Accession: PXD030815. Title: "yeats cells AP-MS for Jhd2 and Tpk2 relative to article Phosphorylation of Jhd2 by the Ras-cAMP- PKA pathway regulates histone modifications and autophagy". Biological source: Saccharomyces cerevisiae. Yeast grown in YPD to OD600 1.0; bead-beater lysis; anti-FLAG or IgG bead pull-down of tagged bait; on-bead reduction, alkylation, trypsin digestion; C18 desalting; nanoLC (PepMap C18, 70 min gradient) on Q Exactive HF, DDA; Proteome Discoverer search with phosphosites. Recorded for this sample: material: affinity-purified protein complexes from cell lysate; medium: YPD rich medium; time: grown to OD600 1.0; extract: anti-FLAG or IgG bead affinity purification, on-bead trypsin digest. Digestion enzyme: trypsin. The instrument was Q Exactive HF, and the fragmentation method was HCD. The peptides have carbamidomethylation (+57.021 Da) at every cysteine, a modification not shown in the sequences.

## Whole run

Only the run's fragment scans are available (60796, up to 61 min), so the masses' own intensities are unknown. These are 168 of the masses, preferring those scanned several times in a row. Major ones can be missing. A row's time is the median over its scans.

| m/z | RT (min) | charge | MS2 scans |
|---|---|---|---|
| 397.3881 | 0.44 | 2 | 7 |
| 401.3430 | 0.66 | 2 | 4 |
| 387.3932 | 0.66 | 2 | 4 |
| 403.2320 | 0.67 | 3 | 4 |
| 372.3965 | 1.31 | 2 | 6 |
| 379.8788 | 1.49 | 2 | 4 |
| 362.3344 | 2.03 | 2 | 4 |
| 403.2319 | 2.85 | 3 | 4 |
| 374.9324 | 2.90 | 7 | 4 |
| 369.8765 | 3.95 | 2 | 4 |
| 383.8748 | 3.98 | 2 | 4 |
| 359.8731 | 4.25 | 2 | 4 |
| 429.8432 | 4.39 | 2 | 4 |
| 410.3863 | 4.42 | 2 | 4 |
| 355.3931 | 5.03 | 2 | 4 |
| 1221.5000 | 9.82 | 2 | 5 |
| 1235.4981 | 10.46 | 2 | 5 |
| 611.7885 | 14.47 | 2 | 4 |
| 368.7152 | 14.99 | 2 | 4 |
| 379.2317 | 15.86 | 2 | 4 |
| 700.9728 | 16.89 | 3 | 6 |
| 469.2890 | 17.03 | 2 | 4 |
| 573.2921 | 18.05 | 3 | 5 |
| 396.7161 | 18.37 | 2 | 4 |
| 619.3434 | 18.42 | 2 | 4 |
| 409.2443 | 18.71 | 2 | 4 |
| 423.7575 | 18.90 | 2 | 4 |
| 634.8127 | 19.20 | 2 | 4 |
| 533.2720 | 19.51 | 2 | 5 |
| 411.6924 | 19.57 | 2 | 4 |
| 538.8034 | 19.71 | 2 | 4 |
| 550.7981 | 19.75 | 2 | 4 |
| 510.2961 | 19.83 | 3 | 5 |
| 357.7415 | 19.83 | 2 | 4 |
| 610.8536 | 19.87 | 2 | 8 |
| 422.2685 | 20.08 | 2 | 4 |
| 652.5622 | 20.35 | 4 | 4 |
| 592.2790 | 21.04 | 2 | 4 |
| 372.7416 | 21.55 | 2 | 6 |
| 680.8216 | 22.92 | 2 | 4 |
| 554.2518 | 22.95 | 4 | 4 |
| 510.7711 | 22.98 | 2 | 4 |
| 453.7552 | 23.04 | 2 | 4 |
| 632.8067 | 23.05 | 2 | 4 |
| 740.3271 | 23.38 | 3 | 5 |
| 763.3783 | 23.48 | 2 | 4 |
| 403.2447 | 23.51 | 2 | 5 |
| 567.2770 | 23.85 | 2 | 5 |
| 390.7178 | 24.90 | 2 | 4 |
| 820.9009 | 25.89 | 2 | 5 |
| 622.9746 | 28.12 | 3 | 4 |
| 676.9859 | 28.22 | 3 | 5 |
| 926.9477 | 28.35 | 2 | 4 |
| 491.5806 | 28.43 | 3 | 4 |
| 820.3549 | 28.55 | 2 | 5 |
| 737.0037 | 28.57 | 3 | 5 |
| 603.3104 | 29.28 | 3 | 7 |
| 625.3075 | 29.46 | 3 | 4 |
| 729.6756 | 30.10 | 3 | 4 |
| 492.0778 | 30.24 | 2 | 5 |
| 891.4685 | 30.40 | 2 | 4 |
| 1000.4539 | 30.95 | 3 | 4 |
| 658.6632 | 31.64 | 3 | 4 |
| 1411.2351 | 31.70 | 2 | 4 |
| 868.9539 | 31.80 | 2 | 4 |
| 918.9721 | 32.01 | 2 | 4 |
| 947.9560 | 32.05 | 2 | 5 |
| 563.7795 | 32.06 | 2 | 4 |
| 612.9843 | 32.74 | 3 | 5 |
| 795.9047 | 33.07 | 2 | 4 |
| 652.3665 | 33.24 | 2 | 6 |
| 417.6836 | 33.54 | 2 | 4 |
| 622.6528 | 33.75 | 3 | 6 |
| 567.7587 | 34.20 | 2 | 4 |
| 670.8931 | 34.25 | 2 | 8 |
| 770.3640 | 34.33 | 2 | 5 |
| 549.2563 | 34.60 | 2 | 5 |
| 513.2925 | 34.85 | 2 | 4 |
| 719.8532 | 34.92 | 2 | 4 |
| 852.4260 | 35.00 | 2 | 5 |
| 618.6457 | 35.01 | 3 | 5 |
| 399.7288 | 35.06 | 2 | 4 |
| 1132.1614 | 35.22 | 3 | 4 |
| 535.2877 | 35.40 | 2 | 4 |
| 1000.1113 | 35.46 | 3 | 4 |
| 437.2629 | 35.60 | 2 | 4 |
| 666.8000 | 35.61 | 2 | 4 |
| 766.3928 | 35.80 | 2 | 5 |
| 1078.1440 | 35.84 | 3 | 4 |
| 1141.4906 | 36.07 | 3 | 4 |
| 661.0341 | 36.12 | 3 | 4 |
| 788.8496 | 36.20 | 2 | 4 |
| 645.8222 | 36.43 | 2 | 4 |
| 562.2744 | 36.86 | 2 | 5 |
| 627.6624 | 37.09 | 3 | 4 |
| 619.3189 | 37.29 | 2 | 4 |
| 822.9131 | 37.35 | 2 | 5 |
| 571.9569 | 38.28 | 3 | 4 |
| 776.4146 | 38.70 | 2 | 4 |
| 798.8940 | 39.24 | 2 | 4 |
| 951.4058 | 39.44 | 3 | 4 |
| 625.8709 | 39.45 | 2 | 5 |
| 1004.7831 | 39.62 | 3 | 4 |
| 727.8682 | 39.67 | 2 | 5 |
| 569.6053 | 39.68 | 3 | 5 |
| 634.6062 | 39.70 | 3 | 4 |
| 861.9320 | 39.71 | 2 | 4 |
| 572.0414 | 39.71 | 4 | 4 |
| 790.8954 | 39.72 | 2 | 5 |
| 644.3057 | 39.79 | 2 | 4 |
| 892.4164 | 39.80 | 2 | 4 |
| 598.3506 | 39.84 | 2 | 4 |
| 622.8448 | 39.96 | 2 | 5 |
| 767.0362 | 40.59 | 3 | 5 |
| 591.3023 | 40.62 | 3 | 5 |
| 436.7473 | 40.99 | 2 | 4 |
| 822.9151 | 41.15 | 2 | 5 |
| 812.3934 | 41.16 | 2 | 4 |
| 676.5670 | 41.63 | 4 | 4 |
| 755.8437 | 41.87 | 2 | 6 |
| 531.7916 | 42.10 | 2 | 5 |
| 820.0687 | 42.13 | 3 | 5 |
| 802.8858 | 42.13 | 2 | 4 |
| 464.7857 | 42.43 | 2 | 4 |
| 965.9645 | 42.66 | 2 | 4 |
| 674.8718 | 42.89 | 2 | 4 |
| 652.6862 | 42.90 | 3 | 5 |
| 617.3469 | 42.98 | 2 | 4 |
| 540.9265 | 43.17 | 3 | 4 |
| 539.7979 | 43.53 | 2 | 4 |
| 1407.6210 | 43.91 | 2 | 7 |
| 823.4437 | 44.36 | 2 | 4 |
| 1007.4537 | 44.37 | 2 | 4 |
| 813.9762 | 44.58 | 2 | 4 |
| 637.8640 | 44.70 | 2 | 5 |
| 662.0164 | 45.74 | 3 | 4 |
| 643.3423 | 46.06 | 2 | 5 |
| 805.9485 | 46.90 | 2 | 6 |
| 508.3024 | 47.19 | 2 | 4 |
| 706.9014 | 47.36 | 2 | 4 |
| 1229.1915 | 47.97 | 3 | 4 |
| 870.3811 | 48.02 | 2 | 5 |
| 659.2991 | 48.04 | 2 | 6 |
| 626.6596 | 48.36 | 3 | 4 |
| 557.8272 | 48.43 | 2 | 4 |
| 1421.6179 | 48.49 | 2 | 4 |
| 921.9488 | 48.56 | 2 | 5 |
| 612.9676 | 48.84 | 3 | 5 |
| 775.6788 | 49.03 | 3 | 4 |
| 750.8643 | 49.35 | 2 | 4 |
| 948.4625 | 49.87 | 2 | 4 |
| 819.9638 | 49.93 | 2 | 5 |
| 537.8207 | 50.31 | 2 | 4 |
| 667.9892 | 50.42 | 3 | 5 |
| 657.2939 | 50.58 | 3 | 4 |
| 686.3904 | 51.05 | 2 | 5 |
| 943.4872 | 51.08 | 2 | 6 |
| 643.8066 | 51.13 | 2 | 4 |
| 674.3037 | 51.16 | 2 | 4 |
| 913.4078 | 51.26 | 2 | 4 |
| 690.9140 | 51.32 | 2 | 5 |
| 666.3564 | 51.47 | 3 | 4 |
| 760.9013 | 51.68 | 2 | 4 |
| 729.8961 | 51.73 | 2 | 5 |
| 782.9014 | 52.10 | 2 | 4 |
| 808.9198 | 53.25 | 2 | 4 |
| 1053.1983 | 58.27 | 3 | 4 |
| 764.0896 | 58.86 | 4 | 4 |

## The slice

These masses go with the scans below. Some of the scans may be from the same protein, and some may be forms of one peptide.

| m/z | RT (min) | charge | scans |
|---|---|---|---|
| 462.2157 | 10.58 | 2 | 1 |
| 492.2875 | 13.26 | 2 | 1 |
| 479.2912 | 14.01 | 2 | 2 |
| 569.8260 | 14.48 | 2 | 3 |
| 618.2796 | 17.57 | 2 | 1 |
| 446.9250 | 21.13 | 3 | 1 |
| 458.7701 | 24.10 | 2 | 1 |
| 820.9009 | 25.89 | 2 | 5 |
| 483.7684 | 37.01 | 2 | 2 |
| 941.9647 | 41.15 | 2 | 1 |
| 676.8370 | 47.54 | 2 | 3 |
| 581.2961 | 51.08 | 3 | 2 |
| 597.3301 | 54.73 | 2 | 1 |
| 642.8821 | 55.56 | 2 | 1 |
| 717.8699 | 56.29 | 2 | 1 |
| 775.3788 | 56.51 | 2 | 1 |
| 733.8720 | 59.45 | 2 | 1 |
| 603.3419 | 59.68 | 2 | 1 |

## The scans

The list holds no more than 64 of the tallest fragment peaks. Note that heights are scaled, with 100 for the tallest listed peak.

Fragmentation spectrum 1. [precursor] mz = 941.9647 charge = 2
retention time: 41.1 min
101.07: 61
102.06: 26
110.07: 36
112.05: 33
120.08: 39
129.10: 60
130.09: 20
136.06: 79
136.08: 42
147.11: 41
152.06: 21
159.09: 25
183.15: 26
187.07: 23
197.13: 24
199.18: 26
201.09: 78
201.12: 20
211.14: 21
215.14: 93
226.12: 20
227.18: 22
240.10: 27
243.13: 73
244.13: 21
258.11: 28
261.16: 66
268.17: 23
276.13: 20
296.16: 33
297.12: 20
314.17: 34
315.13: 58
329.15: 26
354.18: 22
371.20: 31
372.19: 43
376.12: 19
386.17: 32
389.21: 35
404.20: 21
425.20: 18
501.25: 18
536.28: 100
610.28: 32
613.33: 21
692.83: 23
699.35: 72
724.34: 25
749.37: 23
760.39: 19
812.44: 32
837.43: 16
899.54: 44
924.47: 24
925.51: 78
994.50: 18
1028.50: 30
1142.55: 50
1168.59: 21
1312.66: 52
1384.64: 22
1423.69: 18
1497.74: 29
Possible sequences:
1) ELAEQGLNSELYFQNK | 99%
Matched peaks: 101.07 imm Q | 102.06 a1+ | 120.08 imm F | 129.10 y1-H2O+ | 130.09 y1-NH3+ | 136.08 imm Y | 147.11 y1+ | 201.09 internal AE | 215.14 a2+ | 243.13 b2+ | 244.13 y2-NH3+ | 261.16 y2+ | 276.13 internal FQ | 296.16 b3-H2O+ | 297.12 internal EQG-H2O | 314.17 b3+ | 315.13 internal EQG | 329.15 internal AEQ | 372.19 y3-NH3+ | 386.17 internal AEQG | 389.21 y3+ | 425.20 b4-H2O+ | 536.28 y4+ | 610.28 b6-H2O+ | 699.35 y5+ | 812.44 y6+ | 1028.50 y8+ | 1142.55 y9+ | 1312.66 y11+ | 1423.69 y12-NH3+

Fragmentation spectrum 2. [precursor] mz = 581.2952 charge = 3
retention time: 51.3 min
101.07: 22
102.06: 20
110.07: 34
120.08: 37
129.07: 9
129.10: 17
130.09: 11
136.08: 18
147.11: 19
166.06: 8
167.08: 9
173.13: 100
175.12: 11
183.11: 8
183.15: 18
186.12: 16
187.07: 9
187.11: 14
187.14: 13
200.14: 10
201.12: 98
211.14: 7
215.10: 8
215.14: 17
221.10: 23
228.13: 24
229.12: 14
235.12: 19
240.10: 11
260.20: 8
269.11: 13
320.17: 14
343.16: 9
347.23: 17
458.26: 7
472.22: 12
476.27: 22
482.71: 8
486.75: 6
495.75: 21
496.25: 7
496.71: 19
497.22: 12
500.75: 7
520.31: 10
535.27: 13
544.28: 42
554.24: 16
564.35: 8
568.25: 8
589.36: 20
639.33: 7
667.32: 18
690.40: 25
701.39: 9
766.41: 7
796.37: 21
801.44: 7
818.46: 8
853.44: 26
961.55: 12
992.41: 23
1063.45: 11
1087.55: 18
Possible sequences:
1) DIMHGLEQQTIESIK | 99%
Matched peaks: 101.07 imm Q | 102.06 imm E | 110.07 imm H | 129.10 y1-H2O+ | 130.09 y1-NH3+ | 147.11 y1+ | 201.12 a2+ | 229.12 b2+ | 260.20 y2+ | 347.23 y3+ | 458.26 y4-H2O+ | 476.27 y4+ | 497.22 b4+ | 554.24 b5+ | 589.36 y5+ | 639.33 a6+ | 667.32 b6+ | 690.40 y6+ | 796.37 b7+ | 801.44 y7-NH3+ | 818.46 y7+

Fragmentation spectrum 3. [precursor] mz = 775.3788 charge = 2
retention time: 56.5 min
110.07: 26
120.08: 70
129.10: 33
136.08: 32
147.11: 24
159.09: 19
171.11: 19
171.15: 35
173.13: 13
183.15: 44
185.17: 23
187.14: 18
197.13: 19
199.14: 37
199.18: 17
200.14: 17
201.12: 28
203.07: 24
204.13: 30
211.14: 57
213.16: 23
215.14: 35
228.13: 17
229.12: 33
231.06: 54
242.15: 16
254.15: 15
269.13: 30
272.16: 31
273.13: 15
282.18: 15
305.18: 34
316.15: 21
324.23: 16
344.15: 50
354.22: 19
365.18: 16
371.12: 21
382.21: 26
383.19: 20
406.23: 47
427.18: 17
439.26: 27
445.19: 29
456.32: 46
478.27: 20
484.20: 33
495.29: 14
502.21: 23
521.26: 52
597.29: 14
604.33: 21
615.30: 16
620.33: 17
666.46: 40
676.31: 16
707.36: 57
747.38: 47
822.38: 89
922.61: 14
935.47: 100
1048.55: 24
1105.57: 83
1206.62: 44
Possible sequences:
1) DDLTGLLDSVDTTGK | 90%
Matched peaks: 129.10 y1-H2O+ | 147.11 y1+ | 171.11 internal GL | 187.14 internal LT-CO | 197.13 internal LT-H2O | 201.12 internal DL-CO | 203.07 a2+ | 204.13 y2+ | 215.14 internal LT | 229.12 internal DL | 231.06 b2+ | 254.15 internal LTG-H2O | 272.16 internal LTG | 305.18 y3+ | 316.15 a3+ | 344.15 b3+ | 406.23 y4+ | 427.18 b4-H2O+ | 445.19 b4+ | 484.20 b5-H2O+ | 502.21 b5+ | 521.26 y5+ | 597.29 b6-H2O+ | 615.30 b6+ | 620.33 y6+ | 707.36 y7+ | 822.38 y8+ | 935.47 y9+ | 1048.55 y10+ | 1105.57 y11+ | 1206.62 y12+

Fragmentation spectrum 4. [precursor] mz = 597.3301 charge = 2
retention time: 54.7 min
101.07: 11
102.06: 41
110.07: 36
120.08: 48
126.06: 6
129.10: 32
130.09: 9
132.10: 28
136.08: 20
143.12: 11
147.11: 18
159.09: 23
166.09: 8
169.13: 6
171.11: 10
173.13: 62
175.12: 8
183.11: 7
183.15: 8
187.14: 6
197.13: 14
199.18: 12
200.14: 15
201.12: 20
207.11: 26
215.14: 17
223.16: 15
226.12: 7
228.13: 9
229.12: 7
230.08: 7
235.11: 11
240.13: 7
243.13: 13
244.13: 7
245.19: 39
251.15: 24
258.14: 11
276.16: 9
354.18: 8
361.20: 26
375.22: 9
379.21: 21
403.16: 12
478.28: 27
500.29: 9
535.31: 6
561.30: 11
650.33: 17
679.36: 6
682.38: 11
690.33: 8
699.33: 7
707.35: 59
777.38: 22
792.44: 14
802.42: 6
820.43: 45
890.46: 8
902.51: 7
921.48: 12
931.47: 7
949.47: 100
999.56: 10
Possible sequences:
1) HIQVGDGLEIL | 99%
Matched peaks: 101.07 imm Q | 102.06 imm E | 110.07 imm H | 132.10 y1+ | 143.12 internal GL-CO | 171.11 internal GL | 200.14 internal QV-CO | 215.14 internal LE-CO | 223.16 a2+ | 228.13 internal QV | 230.08 internal GDG | 243.13 internal LE | 245.19 y2+ | 251.15 b2+ | 354.18 b7++ | 361.20 b3-H2O+ | 379.21 b3+ | 478.28 b4+ | 650.33 b6+ | 679.36 a7+ | 707.35 b7+ | 792.44 a8+ | 802.42 b8-H2O+ | 820.43 b8+ | 921.48 a9+ | 931.47 b9-H2O+ | 949.47 b9+

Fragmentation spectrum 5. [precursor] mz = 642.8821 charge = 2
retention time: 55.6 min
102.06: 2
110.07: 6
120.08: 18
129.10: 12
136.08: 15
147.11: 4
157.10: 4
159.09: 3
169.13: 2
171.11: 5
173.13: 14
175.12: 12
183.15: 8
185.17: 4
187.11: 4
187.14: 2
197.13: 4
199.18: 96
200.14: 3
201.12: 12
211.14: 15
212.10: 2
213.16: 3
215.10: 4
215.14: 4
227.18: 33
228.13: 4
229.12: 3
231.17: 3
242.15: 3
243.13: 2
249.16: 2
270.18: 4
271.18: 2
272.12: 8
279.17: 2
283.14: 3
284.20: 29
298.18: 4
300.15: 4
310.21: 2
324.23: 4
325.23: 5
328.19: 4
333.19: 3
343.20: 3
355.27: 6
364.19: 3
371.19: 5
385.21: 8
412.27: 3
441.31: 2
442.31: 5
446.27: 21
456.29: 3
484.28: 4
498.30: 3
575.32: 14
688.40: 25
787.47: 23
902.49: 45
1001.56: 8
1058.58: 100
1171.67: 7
Possible sequences:
1) IIGVDVLEGTLR | 99%
Matched peaks: 102.06 imm E | 129.10 internal GV-CO | 157.10 internal GV | 171.11 internal IG | 175.12 y1+ | 185.17 internal VL-CO | 187.11 internal VD-CO | 187.14 internal TL-CO | 197.13 internal TL-H2O | 199.18 a2+ | 213.16 internal VL | 215.10 internal VD | 215.14 internal TL | 227.18 b2+ | 243.13 internal LE | 270.18 internal IGV | 271.18 y2-NH3+ | 272.12 internal GVD | 284.20 b3+ | 300.15 internal LEG | 328.19 internal DVL | 371.19 internal GVDV | 385.21 internal IGVD | 446.27 y4+ | 575.32 y5+ | 688.40 y6+ | 787.47 y7+ | 902.49 y8+ | 1001.56 y9+ | 1058.58 y10+ | 1171.67 y11+

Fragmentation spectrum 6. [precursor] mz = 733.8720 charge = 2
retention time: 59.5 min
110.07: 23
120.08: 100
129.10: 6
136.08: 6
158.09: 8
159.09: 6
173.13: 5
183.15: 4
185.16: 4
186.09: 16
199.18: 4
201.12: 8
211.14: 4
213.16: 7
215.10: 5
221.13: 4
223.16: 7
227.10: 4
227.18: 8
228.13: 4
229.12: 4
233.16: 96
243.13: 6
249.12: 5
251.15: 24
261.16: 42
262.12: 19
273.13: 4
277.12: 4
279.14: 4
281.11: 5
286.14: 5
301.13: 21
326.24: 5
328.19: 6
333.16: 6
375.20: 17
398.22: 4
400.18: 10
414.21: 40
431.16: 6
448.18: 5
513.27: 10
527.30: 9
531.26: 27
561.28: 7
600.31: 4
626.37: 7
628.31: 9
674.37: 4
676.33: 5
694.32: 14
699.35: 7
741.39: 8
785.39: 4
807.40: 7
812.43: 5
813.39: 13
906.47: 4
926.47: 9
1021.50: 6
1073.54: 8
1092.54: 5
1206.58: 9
Possible sequences:
1) IFNADVIYHLFD | 99%
Matched peaks: 110.07 imm H | 120.08 imm F | 136.08 imm Y | 158.09 internal NA-CO | 185.16 internal VI-CO | 186.09 internal NA | 213.16 internal VI | 215.10 internal DV | 223.16 internal HL-CO | 233.16 a2+ | 251.15 internal HL | 261.16 b2+ | 262.12 internal FN | 273.13 internal YH-CO | 281.11 y2+ | 286.14 internal ADV | 301.13 internal YH | 328.19 internal DVI | 333.16 internal FNA | 375.20 b3+ | 398.22 internal HLF | 400.18 internal NADV | 414.21 internal IYH | 448.18 internal FNAD | 527.30 internal IYHL | 531.26 y4+ | 694.32 y5+ | 807.40 y6+ | 906.47 y7+ | 1021.50 y8+ | 1073.54 b9+ | 1092.54 y9+ | 1206.58 y10+

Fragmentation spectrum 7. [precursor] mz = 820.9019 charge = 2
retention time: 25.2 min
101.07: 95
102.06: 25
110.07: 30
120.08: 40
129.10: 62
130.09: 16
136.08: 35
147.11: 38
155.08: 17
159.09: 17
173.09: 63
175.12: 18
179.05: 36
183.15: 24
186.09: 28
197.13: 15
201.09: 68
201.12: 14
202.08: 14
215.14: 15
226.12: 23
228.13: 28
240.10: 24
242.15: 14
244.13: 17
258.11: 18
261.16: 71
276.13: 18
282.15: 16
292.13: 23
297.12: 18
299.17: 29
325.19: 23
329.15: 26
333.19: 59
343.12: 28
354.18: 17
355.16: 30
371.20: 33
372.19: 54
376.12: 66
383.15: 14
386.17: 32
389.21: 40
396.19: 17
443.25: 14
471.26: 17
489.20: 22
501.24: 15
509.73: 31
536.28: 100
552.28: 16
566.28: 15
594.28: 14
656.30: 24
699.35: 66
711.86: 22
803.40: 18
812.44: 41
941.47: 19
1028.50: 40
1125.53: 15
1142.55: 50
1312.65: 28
Compared with scan 1, this peptide measures about 242.13 Da lighter. Recurring here: that scan's y2+, y3+, y4+, y5+, y6+, y8+, y9+ and y11+.
Possible sequences:
1) AEQGLNSELYFQNK | 99%
Matched peaks: 101.07 imm Q | 102.06 imm E | 120.08 imm F | 129.10 y1-H2O+ | 130.09 y1-NH3+ | 136.08 imm Y | 147.11 y1+ | 173.09 a2+ | 186.09 internal QG | 201.09 b2+ | 202.08 internal NS | 228.13 internal LN | 240.10 internal EQ-H2O | 244.13 y2-NH3+ | 258.11 internal EQ | 261.16 y2+ | 276.13 internal FQ | 299.17 internal QGL | 329.15 b3+ | 371.20 y3-H2O+ | 372.19 y3-NH3+ | 386.17 b4+ | 389.21 y3+ | 536.28 y4+ | 552.28 internal LYFQ | 699.35 y5+ | 711.86 y12-H2O++ | 812.44 y6+ | 941.47 y7+ | 1028.50 y8+ | 1125.53 y9-NH3+ | 1142.55 y9+ | 1312.65 y11+

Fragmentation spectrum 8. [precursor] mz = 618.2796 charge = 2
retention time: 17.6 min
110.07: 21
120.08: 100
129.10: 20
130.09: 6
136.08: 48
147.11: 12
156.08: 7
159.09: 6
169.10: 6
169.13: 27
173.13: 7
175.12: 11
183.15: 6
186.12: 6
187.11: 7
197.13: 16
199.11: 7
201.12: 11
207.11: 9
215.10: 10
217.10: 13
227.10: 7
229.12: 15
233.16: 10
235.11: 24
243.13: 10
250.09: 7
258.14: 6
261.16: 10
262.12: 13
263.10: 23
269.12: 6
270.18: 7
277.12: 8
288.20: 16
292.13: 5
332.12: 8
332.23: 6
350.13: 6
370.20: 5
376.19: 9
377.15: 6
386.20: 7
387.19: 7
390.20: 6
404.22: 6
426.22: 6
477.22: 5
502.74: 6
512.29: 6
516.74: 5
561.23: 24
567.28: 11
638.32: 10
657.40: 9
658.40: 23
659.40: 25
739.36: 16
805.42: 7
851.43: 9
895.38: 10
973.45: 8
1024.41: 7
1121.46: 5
Possible sequences:
1) FDSFTAYQEK | 99%
Matched peaks: 120.08 imm F | 129.10 y1-H2O+ | 130.09 y1-NH3+ | 136.08 imm Y | 147.11 y1+ | 235.11 a2+ | 258.14 y2-H2O+ | 263.10 b2+ | 332.12 b3-H2O+ | 350.13 b3+ | 386.20 y3-H2O+ | 387.19 y3-NH3+ | 404.22 y3+ | 567.28 y4+ | 638.32 y5+ | 739.36 y6+

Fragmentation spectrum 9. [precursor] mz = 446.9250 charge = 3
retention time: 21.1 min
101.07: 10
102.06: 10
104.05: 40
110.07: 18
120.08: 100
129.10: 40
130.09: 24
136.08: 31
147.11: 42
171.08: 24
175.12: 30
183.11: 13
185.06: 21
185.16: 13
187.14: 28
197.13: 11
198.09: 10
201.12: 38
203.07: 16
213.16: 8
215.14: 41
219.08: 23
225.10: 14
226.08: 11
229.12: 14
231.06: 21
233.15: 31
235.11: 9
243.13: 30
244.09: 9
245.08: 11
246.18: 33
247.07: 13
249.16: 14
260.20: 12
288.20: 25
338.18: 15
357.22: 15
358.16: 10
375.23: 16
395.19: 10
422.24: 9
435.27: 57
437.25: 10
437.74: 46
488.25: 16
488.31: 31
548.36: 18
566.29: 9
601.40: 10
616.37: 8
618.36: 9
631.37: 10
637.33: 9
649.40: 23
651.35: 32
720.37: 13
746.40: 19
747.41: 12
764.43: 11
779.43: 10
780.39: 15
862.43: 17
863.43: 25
Possible sequences:
1) LSHVEATILEVK | 99%
Matched peaks: 102.06 imm E | 110.07 imm H | 129.10 y1-H2O+ | 130.09 y1-NH3+ | 147.11 y1+ | 183.11 b2-H2O+ | 201.12 b2+ | 246.18 y2+ | 338.18 b3+ | 357.22 y3-H2O+ | 375.23 y3+ | 437.25 b4+ | 488.31 y4+ | 566.29 b5+ | 601.40 y5+ | 637.33 b6+ | 720.37 b7-H2O+

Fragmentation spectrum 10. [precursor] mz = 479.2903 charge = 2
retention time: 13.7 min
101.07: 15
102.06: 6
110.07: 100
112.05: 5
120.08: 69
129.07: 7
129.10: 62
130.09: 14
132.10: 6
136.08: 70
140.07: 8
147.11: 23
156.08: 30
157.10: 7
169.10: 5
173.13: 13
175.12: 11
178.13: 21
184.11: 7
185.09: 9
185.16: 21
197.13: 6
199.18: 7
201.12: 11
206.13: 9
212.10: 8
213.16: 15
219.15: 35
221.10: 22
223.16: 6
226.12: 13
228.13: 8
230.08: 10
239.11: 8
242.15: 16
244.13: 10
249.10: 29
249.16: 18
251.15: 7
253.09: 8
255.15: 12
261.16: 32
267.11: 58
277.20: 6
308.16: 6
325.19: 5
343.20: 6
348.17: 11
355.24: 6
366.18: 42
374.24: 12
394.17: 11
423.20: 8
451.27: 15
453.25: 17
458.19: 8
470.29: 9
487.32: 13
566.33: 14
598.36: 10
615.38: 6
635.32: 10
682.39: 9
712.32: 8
Possible sequences:
1) QTLQIINK | 99%
Matched peaks: 101.07 a1+ | 129.10 y1-H2O+ | 130.09 y1-NH3+ | 147.11 y1+ | 212.10 b2-H2O+ | 244.13 y2-NH3+ | 261.16 y2+ | 325.19 b3-H2O+ | 343.20 b3+ | 374.24 y3+ | 453.25 b4-H2O+ | 470.29 prec-H2O++ | 487.32 y4+ | 566.33 b5-H2O+ | 598.36 y5-NH3+ | 615.38 y5+

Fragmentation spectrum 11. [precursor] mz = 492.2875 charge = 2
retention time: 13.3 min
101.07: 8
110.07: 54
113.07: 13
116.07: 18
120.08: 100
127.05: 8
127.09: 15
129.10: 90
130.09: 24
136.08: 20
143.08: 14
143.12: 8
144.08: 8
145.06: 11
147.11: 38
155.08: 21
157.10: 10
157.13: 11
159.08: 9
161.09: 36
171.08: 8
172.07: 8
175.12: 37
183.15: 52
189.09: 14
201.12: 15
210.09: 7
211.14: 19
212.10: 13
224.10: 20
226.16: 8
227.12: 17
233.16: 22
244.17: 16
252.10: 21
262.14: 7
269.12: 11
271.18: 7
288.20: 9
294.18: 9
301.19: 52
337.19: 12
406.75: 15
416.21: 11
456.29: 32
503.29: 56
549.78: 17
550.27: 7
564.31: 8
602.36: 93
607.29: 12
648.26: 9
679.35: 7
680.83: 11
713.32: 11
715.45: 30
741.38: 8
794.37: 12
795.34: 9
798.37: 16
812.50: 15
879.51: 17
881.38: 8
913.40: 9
Possible sequences:
1) NGPIVTNIR | 99%
Matched peaks: 144.08 a2+ | 172.07 b2+ | 175.12 y1+ | 252.10 b3-NH3+ | 269.12 b3+ | 271.18 y2-NH3+ | 288.20 y2+ | 406.75 y7++ | 503.29 y4+ | 564.31 b6-H2O+ | 602.36 y5+ | 679.35 b7-NH3+ | 715.45 y6+ | 812.50 y7+

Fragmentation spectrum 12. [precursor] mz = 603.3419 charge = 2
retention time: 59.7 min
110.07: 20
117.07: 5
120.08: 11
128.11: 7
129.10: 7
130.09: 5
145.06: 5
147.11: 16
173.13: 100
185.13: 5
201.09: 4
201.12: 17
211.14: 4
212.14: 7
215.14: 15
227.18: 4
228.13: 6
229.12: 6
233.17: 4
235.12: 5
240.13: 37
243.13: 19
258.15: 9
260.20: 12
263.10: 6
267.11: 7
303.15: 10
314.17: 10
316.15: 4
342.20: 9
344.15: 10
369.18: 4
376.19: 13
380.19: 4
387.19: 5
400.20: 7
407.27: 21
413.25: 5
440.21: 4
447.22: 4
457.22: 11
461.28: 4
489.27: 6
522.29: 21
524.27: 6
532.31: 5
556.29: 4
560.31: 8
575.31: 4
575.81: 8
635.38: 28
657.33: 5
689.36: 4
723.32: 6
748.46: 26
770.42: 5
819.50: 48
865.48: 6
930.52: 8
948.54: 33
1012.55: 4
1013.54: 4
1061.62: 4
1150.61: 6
Possible sequences:
1) GSLEALLDFLK | 99%
Matched peaks: 117.07 a2+ | 120.08 imm F | 129.10 y1-H2O+ | 130.09 y1-NH3+ | 145.06 b2+ | 147.11 y1+ | 173.13 internal SL-CO | 185.13 internal AL | 201.09 internal EA | 201.12 internal SL | 215.14 internal LE-CO | 227.18 internal LL | 229.12 internal LD | 240.13 b3-H2O+ | 243.13 internal LE | 258.15 b3+ | 260.20 y2+ | 263.10 internal DF | 314.17 internal LEA | 342.20 internal LLD | 369.18 b4-H2O+ | 376.19 internal LDF | 387.19 b4+ | 407.27 y3+ | 440.21 b5-H2O+ | 489.27 internal LLDF | 522.29 y4+ | 635.38 y5+ | 748.46 y6+ | 819.50 y7+ | 930.52 y8-H2O+ | 948.54 y8+ | 1061.62 y9+

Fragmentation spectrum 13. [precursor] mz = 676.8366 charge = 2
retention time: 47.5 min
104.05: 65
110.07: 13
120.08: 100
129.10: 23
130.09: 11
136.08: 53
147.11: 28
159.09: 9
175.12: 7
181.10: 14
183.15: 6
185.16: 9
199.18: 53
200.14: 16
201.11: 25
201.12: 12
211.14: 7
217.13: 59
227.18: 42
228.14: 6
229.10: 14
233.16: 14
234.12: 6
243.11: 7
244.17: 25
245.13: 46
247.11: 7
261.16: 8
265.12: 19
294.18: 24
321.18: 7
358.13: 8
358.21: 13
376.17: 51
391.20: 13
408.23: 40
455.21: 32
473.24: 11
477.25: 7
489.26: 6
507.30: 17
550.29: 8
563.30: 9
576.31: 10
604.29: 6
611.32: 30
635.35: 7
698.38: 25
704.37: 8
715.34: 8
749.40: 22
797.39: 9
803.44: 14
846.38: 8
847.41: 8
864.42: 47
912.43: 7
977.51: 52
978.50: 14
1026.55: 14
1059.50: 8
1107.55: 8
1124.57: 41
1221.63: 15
Possible sequences:
1) MPFLDNQVNFK | 99%
Matched peaks: 104.05 imm M | 120.08 imm F | 129.10 y1-H2O+ | 130.09 y1-NH3+ | 147.11 y1+ | 200.14 internal QV-CO | 201.11 a2+ | 217.13 internal PF-CO | 228.14 internal QV | 229.10 b2+ | 233.16 internal FL-CO | 243.11 internal NQ | 245.13 internal PF | 261.16 internal FL | 294.18 y2+ | 376.17 b3+ | 391.20 y3-NH3+ | 408.23 y3+ | 473.24 internal PFLD | 489.26 b4+ | 507.30 y4+ | 604.29 b5+ | 611.32 y10++ | 635.35 y5+ | 715.34 internal PFLDNQ | 749.40 y6+ | 846.38 b7+ | 864.42 y7+ | 977.51 y8+ | 1059.50 b9+ | 1107.55 y9-NH3+ | 1124.57 y9+ | 1221.63 y10+

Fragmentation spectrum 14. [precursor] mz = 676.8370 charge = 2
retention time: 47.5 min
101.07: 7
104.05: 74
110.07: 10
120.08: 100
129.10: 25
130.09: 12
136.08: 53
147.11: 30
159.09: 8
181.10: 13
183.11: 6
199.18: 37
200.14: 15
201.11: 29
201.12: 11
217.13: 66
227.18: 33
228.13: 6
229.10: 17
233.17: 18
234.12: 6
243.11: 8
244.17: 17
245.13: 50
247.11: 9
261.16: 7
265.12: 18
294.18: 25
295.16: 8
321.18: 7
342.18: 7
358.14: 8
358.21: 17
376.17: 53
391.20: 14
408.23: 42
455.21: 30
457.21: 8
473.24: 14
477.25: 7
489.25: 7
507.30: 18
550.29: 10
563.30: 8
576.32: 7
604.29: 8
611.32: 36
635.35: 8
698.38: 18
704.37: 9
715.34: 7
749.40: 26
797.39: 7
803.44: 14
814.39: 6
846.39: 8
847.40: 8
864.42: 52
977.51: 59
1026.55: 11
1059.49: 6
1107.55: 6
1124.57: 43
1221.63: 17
Same precursor as scan 13 and at about the same time. Shared peaks include that scan's y4+, y5+, y6+, y7+, y8+, y9+, y10+ and y10++.
Possible sequences:
1) MPFLDNQVNFK | 99%
Matched peaks: 101.07 imm Q | 104.05 imm M | 120.08 imm F | 129.10 y1-H2O+ | 130.09 y1-NH3+ | 147.11 y1+ | 200.14 internal QV-CO | 201.11 a2+ | 217.13 internal PF-CO | 228.13 internal QV | 229.10 b2+ | 233.17 internal FL-CO | 243.11 internal NQ | 245.13 internal PF | 261.16 internal FL | 294.18 y2+ | 342.18 internal NQV | 358.14 internal DNQ | 358.21 internal PFL | 376.17 b3+ | 391.20 y3-NH3+ | 408.23 y3+ | 457.21 internal DNQV | 473.24 internal PFLD | 489.25 internal QVNF | 507.30 y4+ | 611.32 y10++ | 635.35 y5+ | 715.34 internal PFLDNQ | 749.40 y6+ | 847.40 y7-NH3+ | 864.42 y7+ | 977.51 y8+ | 1059.49 b9+ | 1107.55 y9-NH3+ | 1124.57 y9+ | 1221.63 y10+

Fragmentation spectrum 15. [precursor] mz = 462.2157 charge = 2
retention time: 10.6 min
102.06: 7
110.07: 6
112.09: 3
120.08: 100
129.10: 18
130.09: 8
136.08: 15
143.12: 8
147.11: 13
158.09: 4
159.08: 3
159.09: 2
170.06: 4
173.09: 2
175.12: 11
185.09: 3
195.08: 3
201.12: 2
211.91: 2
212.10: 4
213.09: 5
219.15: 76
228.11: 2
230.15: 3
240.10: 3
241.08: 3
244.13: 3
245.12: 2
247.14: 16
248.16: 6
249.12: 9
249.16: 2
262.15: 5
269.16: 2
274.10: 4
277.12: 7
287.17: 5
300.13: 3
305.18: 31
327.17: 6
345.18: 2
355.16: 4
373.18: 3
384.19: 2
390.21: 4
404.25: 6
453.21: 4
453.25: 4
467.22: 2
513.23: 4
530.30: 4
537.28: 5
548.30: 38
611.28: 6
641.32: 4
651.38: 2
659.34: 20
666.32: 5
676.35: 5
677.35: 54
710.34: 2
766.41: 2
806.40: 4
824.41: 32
Possible sequences:
1) QEEFQSR | 90%
Matched peaks: 102.06 imm E | 112.09 imm R-NH3 | 120.08 imm F | 158.09 y1-NH3+ | 175.12 y1+ | 240.10 b2-H2O+ | 241.08 b2-NH3+ | 245.12 y2-NH3+ | 262.15 y2+ | 373.18 y3-NH3+ | 390.21 y3+ | 453.21 prec-H2O++ | 537.28 y4+ | 666.32 y5+

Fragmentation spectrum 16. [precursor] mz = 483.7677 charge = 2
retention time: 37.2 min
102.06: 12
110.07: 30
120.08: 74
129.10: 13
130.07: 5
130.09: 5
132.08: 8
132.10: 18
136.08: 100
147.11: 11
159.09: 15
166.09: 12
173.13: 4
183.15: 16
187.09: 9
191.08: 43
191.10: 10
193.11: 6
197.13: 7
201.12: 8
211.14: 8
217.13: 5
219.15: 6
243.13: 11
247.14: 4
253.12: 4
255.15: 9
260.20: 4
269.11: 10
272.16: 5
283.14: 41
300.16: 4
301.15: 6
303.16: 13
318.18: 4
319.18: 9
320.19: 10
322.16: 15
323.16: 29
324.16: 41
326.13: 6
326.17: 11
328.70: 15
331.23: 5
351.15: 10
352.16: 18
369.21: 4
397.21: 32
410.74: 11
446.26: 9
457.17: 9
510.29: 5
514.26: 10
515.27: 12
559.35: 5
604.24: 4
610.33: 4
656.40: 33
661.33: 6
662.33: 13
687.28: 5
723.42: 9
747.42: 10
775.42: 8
Possible sequences:
1) YFPIDAIK | 95%
Matched peaks: 120.08 imm F | 129.10 y1-H2O+ | 130.09 y1-NH3+ | 136.08 imm Y | 147.11 y1+ | 260.20 y2+ | 283.14 a2+ | 300.16 internal IDA | 320.19 y6-NH3++ | 326.17 internal PID | 328.70 y6++ | 331.23 y3+ | 397.21 internal PIDA | 446.26 y4+ | 510.29 internal PIDAI | 559.35 y5+ | 656.40 y6+

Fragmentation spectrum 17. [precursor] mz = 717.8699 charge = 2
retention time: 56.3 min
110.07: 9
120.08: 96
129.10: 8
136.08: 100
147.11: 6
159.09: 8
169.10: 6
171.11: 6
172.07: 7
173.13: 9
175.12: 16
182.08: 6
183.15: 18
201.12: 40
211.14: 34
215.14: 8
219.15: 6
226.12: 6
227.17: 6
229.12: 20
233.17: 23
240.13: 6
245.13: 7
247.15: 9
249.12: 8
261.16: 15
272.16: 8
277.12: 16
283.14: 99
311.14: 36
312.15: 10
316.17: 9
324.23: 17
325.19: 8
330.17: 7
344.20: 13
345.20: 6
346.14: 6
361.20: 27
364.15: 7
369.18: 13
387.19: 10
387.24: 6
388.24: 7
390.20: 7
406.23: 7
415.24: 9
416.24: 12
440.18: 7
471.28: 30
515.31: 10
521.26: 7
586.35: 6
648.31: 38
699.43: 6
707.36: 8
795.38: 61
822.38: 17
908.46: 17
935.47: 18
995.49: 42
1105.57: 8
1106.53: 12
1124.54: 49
Against scan 3, this peptide measures about 115.02 Da lighter. The peaks in common include that scan's y1+, y4+, y5+, y7+, y8+, y9+ and y11+. Moved by the same mass: that scan's b4+ to 330.17 (b3+ here), b5+ to 387.19 (b4+ here).
Possible sequences:
1) DLTGLLDSVDTTGK | 90%
Matched peaks: 129.10 y1-H2O+ | 147.11 y1+ | 201.12 a2+ | 229.12 b2+ | 312.15 b3-H2O+ | 330.17 b3+ | 369.18 b4-H2O+ | 387.19 b4+ | 406.23 y4+ | 521.26 y5+ | 707.36 y7+ | 822.38 y8+ | 935.47 y9+ | 1105.57 y11+

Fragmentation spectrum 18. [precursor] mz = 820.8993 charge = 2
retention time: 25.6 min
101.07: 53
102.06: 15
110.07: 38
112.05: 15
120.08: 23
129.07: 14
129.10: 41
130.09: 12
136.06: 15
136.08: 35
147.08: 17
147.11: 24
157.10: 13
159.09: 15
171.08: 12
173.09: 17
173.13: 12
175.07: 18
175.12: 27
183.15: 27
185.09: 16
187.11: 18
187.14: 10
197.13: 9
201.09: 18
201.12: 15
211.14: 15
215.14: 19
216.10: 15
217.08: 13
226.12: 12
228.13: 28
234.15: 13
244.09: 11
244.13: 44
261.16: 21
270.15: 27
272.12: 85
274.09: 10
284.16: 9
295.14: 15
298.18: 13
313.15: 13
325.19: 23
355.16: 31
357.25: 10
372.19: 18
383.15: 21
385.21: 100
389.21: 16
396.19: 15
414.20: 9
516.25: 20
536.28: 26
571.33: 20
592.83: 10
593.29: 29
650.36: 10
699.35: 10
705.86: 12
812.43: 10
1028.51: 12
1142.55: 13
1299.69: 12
Same precursor as scan 7 and at about the same time. Shared peaks include that scan's y1+, y2+, y3+, y4+, y5+, y6+, y8+ and y9+.
Possible sequences:
1) AEQGLNSELYFQNK | 99%
Matched peaks: 101.07 imm Q | 102.06 imm E | 120.08 imm F | 129.10 y1-H2O+ | 130.09 y1-NH3+ | 136.08 imm Y | 147.11 y1+ | 173.09 a2+ | 201.09 b2+ | 244.13 y2-NH3+ | 261.16 y2+ | 372.19 y3-NH3+ | 389.21 y3+ | 536.28 y4+ | 699.35 y5+ | 812.43 y6+ | 1028.51 y8+ | 1142.55 y9+

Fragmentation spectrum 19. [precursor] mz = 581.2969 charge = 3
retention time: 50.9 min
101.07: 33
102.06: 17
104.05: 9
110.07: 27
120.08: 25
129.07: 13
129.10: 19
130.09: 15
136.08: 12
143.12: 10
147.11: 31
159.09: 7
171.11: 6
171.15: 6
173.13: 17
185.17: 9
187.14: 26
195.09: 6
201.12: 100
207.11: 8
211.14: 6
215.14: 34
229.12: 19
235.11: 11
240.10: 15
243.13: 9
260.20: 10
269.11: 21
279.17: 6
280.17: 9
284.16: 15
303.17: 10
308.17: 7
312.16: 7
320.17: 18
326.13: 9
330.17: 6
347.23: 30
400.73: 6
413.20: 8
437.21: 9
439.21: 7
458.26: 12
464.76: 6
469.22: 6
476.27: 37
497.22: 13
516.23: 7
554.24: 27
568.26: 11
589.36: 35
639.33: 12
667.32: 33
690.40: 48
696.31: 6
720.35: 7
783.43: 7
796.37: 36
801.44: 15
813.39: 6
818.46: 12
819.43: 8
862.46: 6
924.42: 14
Same precursor as scan 2 and at about the same time. Shared peaks include that scan's b7+, y1+, y2+, y3+, y4+, y5+, y6+ and y7+.
Possible sequences:
1) DIMHGLEQQTIESIK | 99%
Matched peaks: 101.07 imm Q | 102.06 imm E | 104.05 imm M | 110.07 imm H | 129.10 y1-H2O+ | 130.09 y1-NH3+ | 143.12 internal GL-CO | 147.11 y1+ | 171.11 internal GL | 187.14 internal TI-CO | 201.12 a2+ | 215.14 internal TI | 229.12 b2+ | 243.13 internal LE | 260.20 y2+ | 269.11 internal MH | 312.16 internal IES-H2O | 326.13 internal MHG | 330.17 internal IES | 347.23 y3+ | 400.73 y7-H2O++ | 437.21 internal HGLE | 439.21 internal IMHG | 458.26 y4-H2O+ | 464.76 y8-H2O++ | 469.22 a4+ | 476.27 y4+ | 497.22 b4+ | 554.24 b5+ | 589.36 y5+ | 639.33 a6+ | 667.32 b6+ | 690.40 y6+ | 796.37 b7+ | 801.44 y7-NH3+ | 818.46 y7+ | 924.42 b8+

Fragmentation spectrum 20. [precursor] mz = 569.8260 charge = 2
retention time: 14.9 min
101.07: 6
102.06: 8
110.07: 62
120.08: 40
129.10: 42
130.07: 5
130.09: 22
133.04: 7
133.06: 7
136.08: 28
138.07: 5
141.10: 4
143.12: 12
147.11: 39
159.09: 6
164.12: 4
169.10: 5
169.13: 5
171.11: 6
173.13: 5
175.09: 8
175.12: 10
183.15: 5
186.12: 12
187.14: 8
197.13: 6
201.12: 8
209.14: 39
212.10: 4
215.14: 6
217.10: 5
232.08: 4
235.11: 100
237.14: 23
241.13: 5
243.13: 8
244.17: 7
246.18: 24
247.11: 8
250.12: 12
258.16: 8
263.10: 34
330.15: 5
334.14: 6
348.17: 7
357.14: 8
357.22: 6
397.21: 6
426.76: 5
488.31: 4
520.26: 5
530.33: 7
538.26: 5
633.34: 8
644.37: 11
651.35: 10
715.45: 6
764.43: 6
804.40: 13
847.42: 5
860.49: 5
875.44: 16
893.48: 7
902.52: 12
Against scan 9, the neutral mass is about 200.12 Da lighter. Recurring here: scan 9's y1+, y2+ and y4+. Moved by the same mass: that scan's b4+ to 237.14 (b2+ here).
Possible sequences:
1) HVEATILEVK | 99%
Matched peaks: 102.06 imm E | 110.07 imm H | 129.10 y1-H2O+ | 130.09 y1-NH3+ | 147.11 y1+ | 209.14 a2+ | 237.14 b2+ | 246.18 y2+ | 348.17 b3-H2O+ | 357.22 y3-H2O+ | 488.31 y4+ | 520.26 b5-H2O+ | 538.26 b5+ | 633.34 b6-H2O+ | 651.35 b6+ | 764.43 b7+ | 893.48 b8+ | 902.52 y8+

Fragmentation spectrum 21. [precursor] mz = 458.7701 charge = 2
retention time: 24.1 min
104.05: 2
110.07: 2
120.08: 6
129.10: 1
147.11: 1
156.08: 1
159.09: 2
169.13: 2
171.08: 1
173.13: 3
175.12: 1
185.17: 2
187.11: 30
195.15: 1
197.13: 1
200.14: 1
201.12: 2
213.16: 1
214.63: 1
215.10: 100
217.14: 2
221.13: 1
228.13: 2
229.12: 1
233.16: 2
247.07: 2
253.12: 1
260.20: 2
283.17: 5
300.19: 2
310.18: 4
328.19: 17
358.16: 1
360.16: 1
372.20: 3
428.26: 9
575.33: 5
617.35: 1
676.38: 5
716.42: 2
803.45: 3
Possible sequences:
1) LSVEEVIK | 85%
Matched peaks: 129.10 y1-H2O+ | 147.11 y1+ | 173.13 a2+ | 201.12 b2+ | 260.20 y2+ | 300.19 b3+ | 617.35 y5+ | 716.42 y6+ | 803.45 y7+

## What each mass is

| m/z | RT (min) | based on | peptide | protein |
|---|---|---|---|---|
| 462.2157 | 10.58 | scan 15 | QEEFQSR | FUN12 |
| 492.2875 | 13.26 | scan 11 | NGPIVTNIR | FUN12 |
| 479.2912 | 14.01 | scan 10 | QTLQIINK | FUN12 |
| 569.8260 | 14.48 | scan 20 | HVEATILEVK | FUN12 |
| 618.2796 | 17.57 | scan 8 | FDSFTAYQEK | FUN12 |
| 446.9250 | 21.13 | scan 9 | LSHVEATILEVK | FUN12 |
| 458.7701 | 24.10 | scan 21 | LSVEEVIK | PRE7 |
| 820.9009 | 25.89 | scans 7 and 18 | AEQGLNSELYFQNK | FUN12 |
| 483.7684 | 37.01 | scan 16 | YFPIDAIK | FUN12 |
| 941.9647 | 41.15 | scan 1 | ELAEQGLNSELYFQNK | FUN12 |
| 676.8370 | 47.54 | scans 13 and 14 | MPFLDNQVNFK | PRE7 |
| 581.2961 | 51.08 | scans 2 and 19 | DIMHGLEQQTIESIK | FUN12 |
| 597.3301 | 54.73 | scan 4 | HIQVGDGLEIL | PRE7 |
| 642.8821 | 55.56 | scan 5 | IIGVDVLEGTLR | FUN12 |
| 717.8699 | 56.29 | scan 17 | DLTGLLDSVDTTGK | FUN12 |
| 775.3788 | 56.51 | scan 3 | DDLTGLLDSVDTTGK | FUN12 |
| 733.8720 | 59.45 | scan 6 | IFNADVIYHLFD | FUN12 |
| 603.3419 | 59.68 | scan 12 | GSLEALLDFLK | FUN12 |

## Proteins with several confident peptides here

- Scans 1, 2, 3, 5, 6, 7, 8, 9, 10, 11, 12, 15, 16, 17, 18, 19 and 20: 15 peptides of Eukaryotic translation initiation factor 5B (FUN12, P39730). These scans cover residues 446-453, 502-516, 558-564, 571-586, 627-638, 668-676, 739-753, 763-773, 830-849, 869-876 and 881-892 of its 1002 residues.
- Scans 4, 13, 14 and 21: 3 peptides of Proteasome subunit beta type-6 (PRE7, P23724). These scans cover residues 166-176, 194-201 and 214-224 of its 241 residues.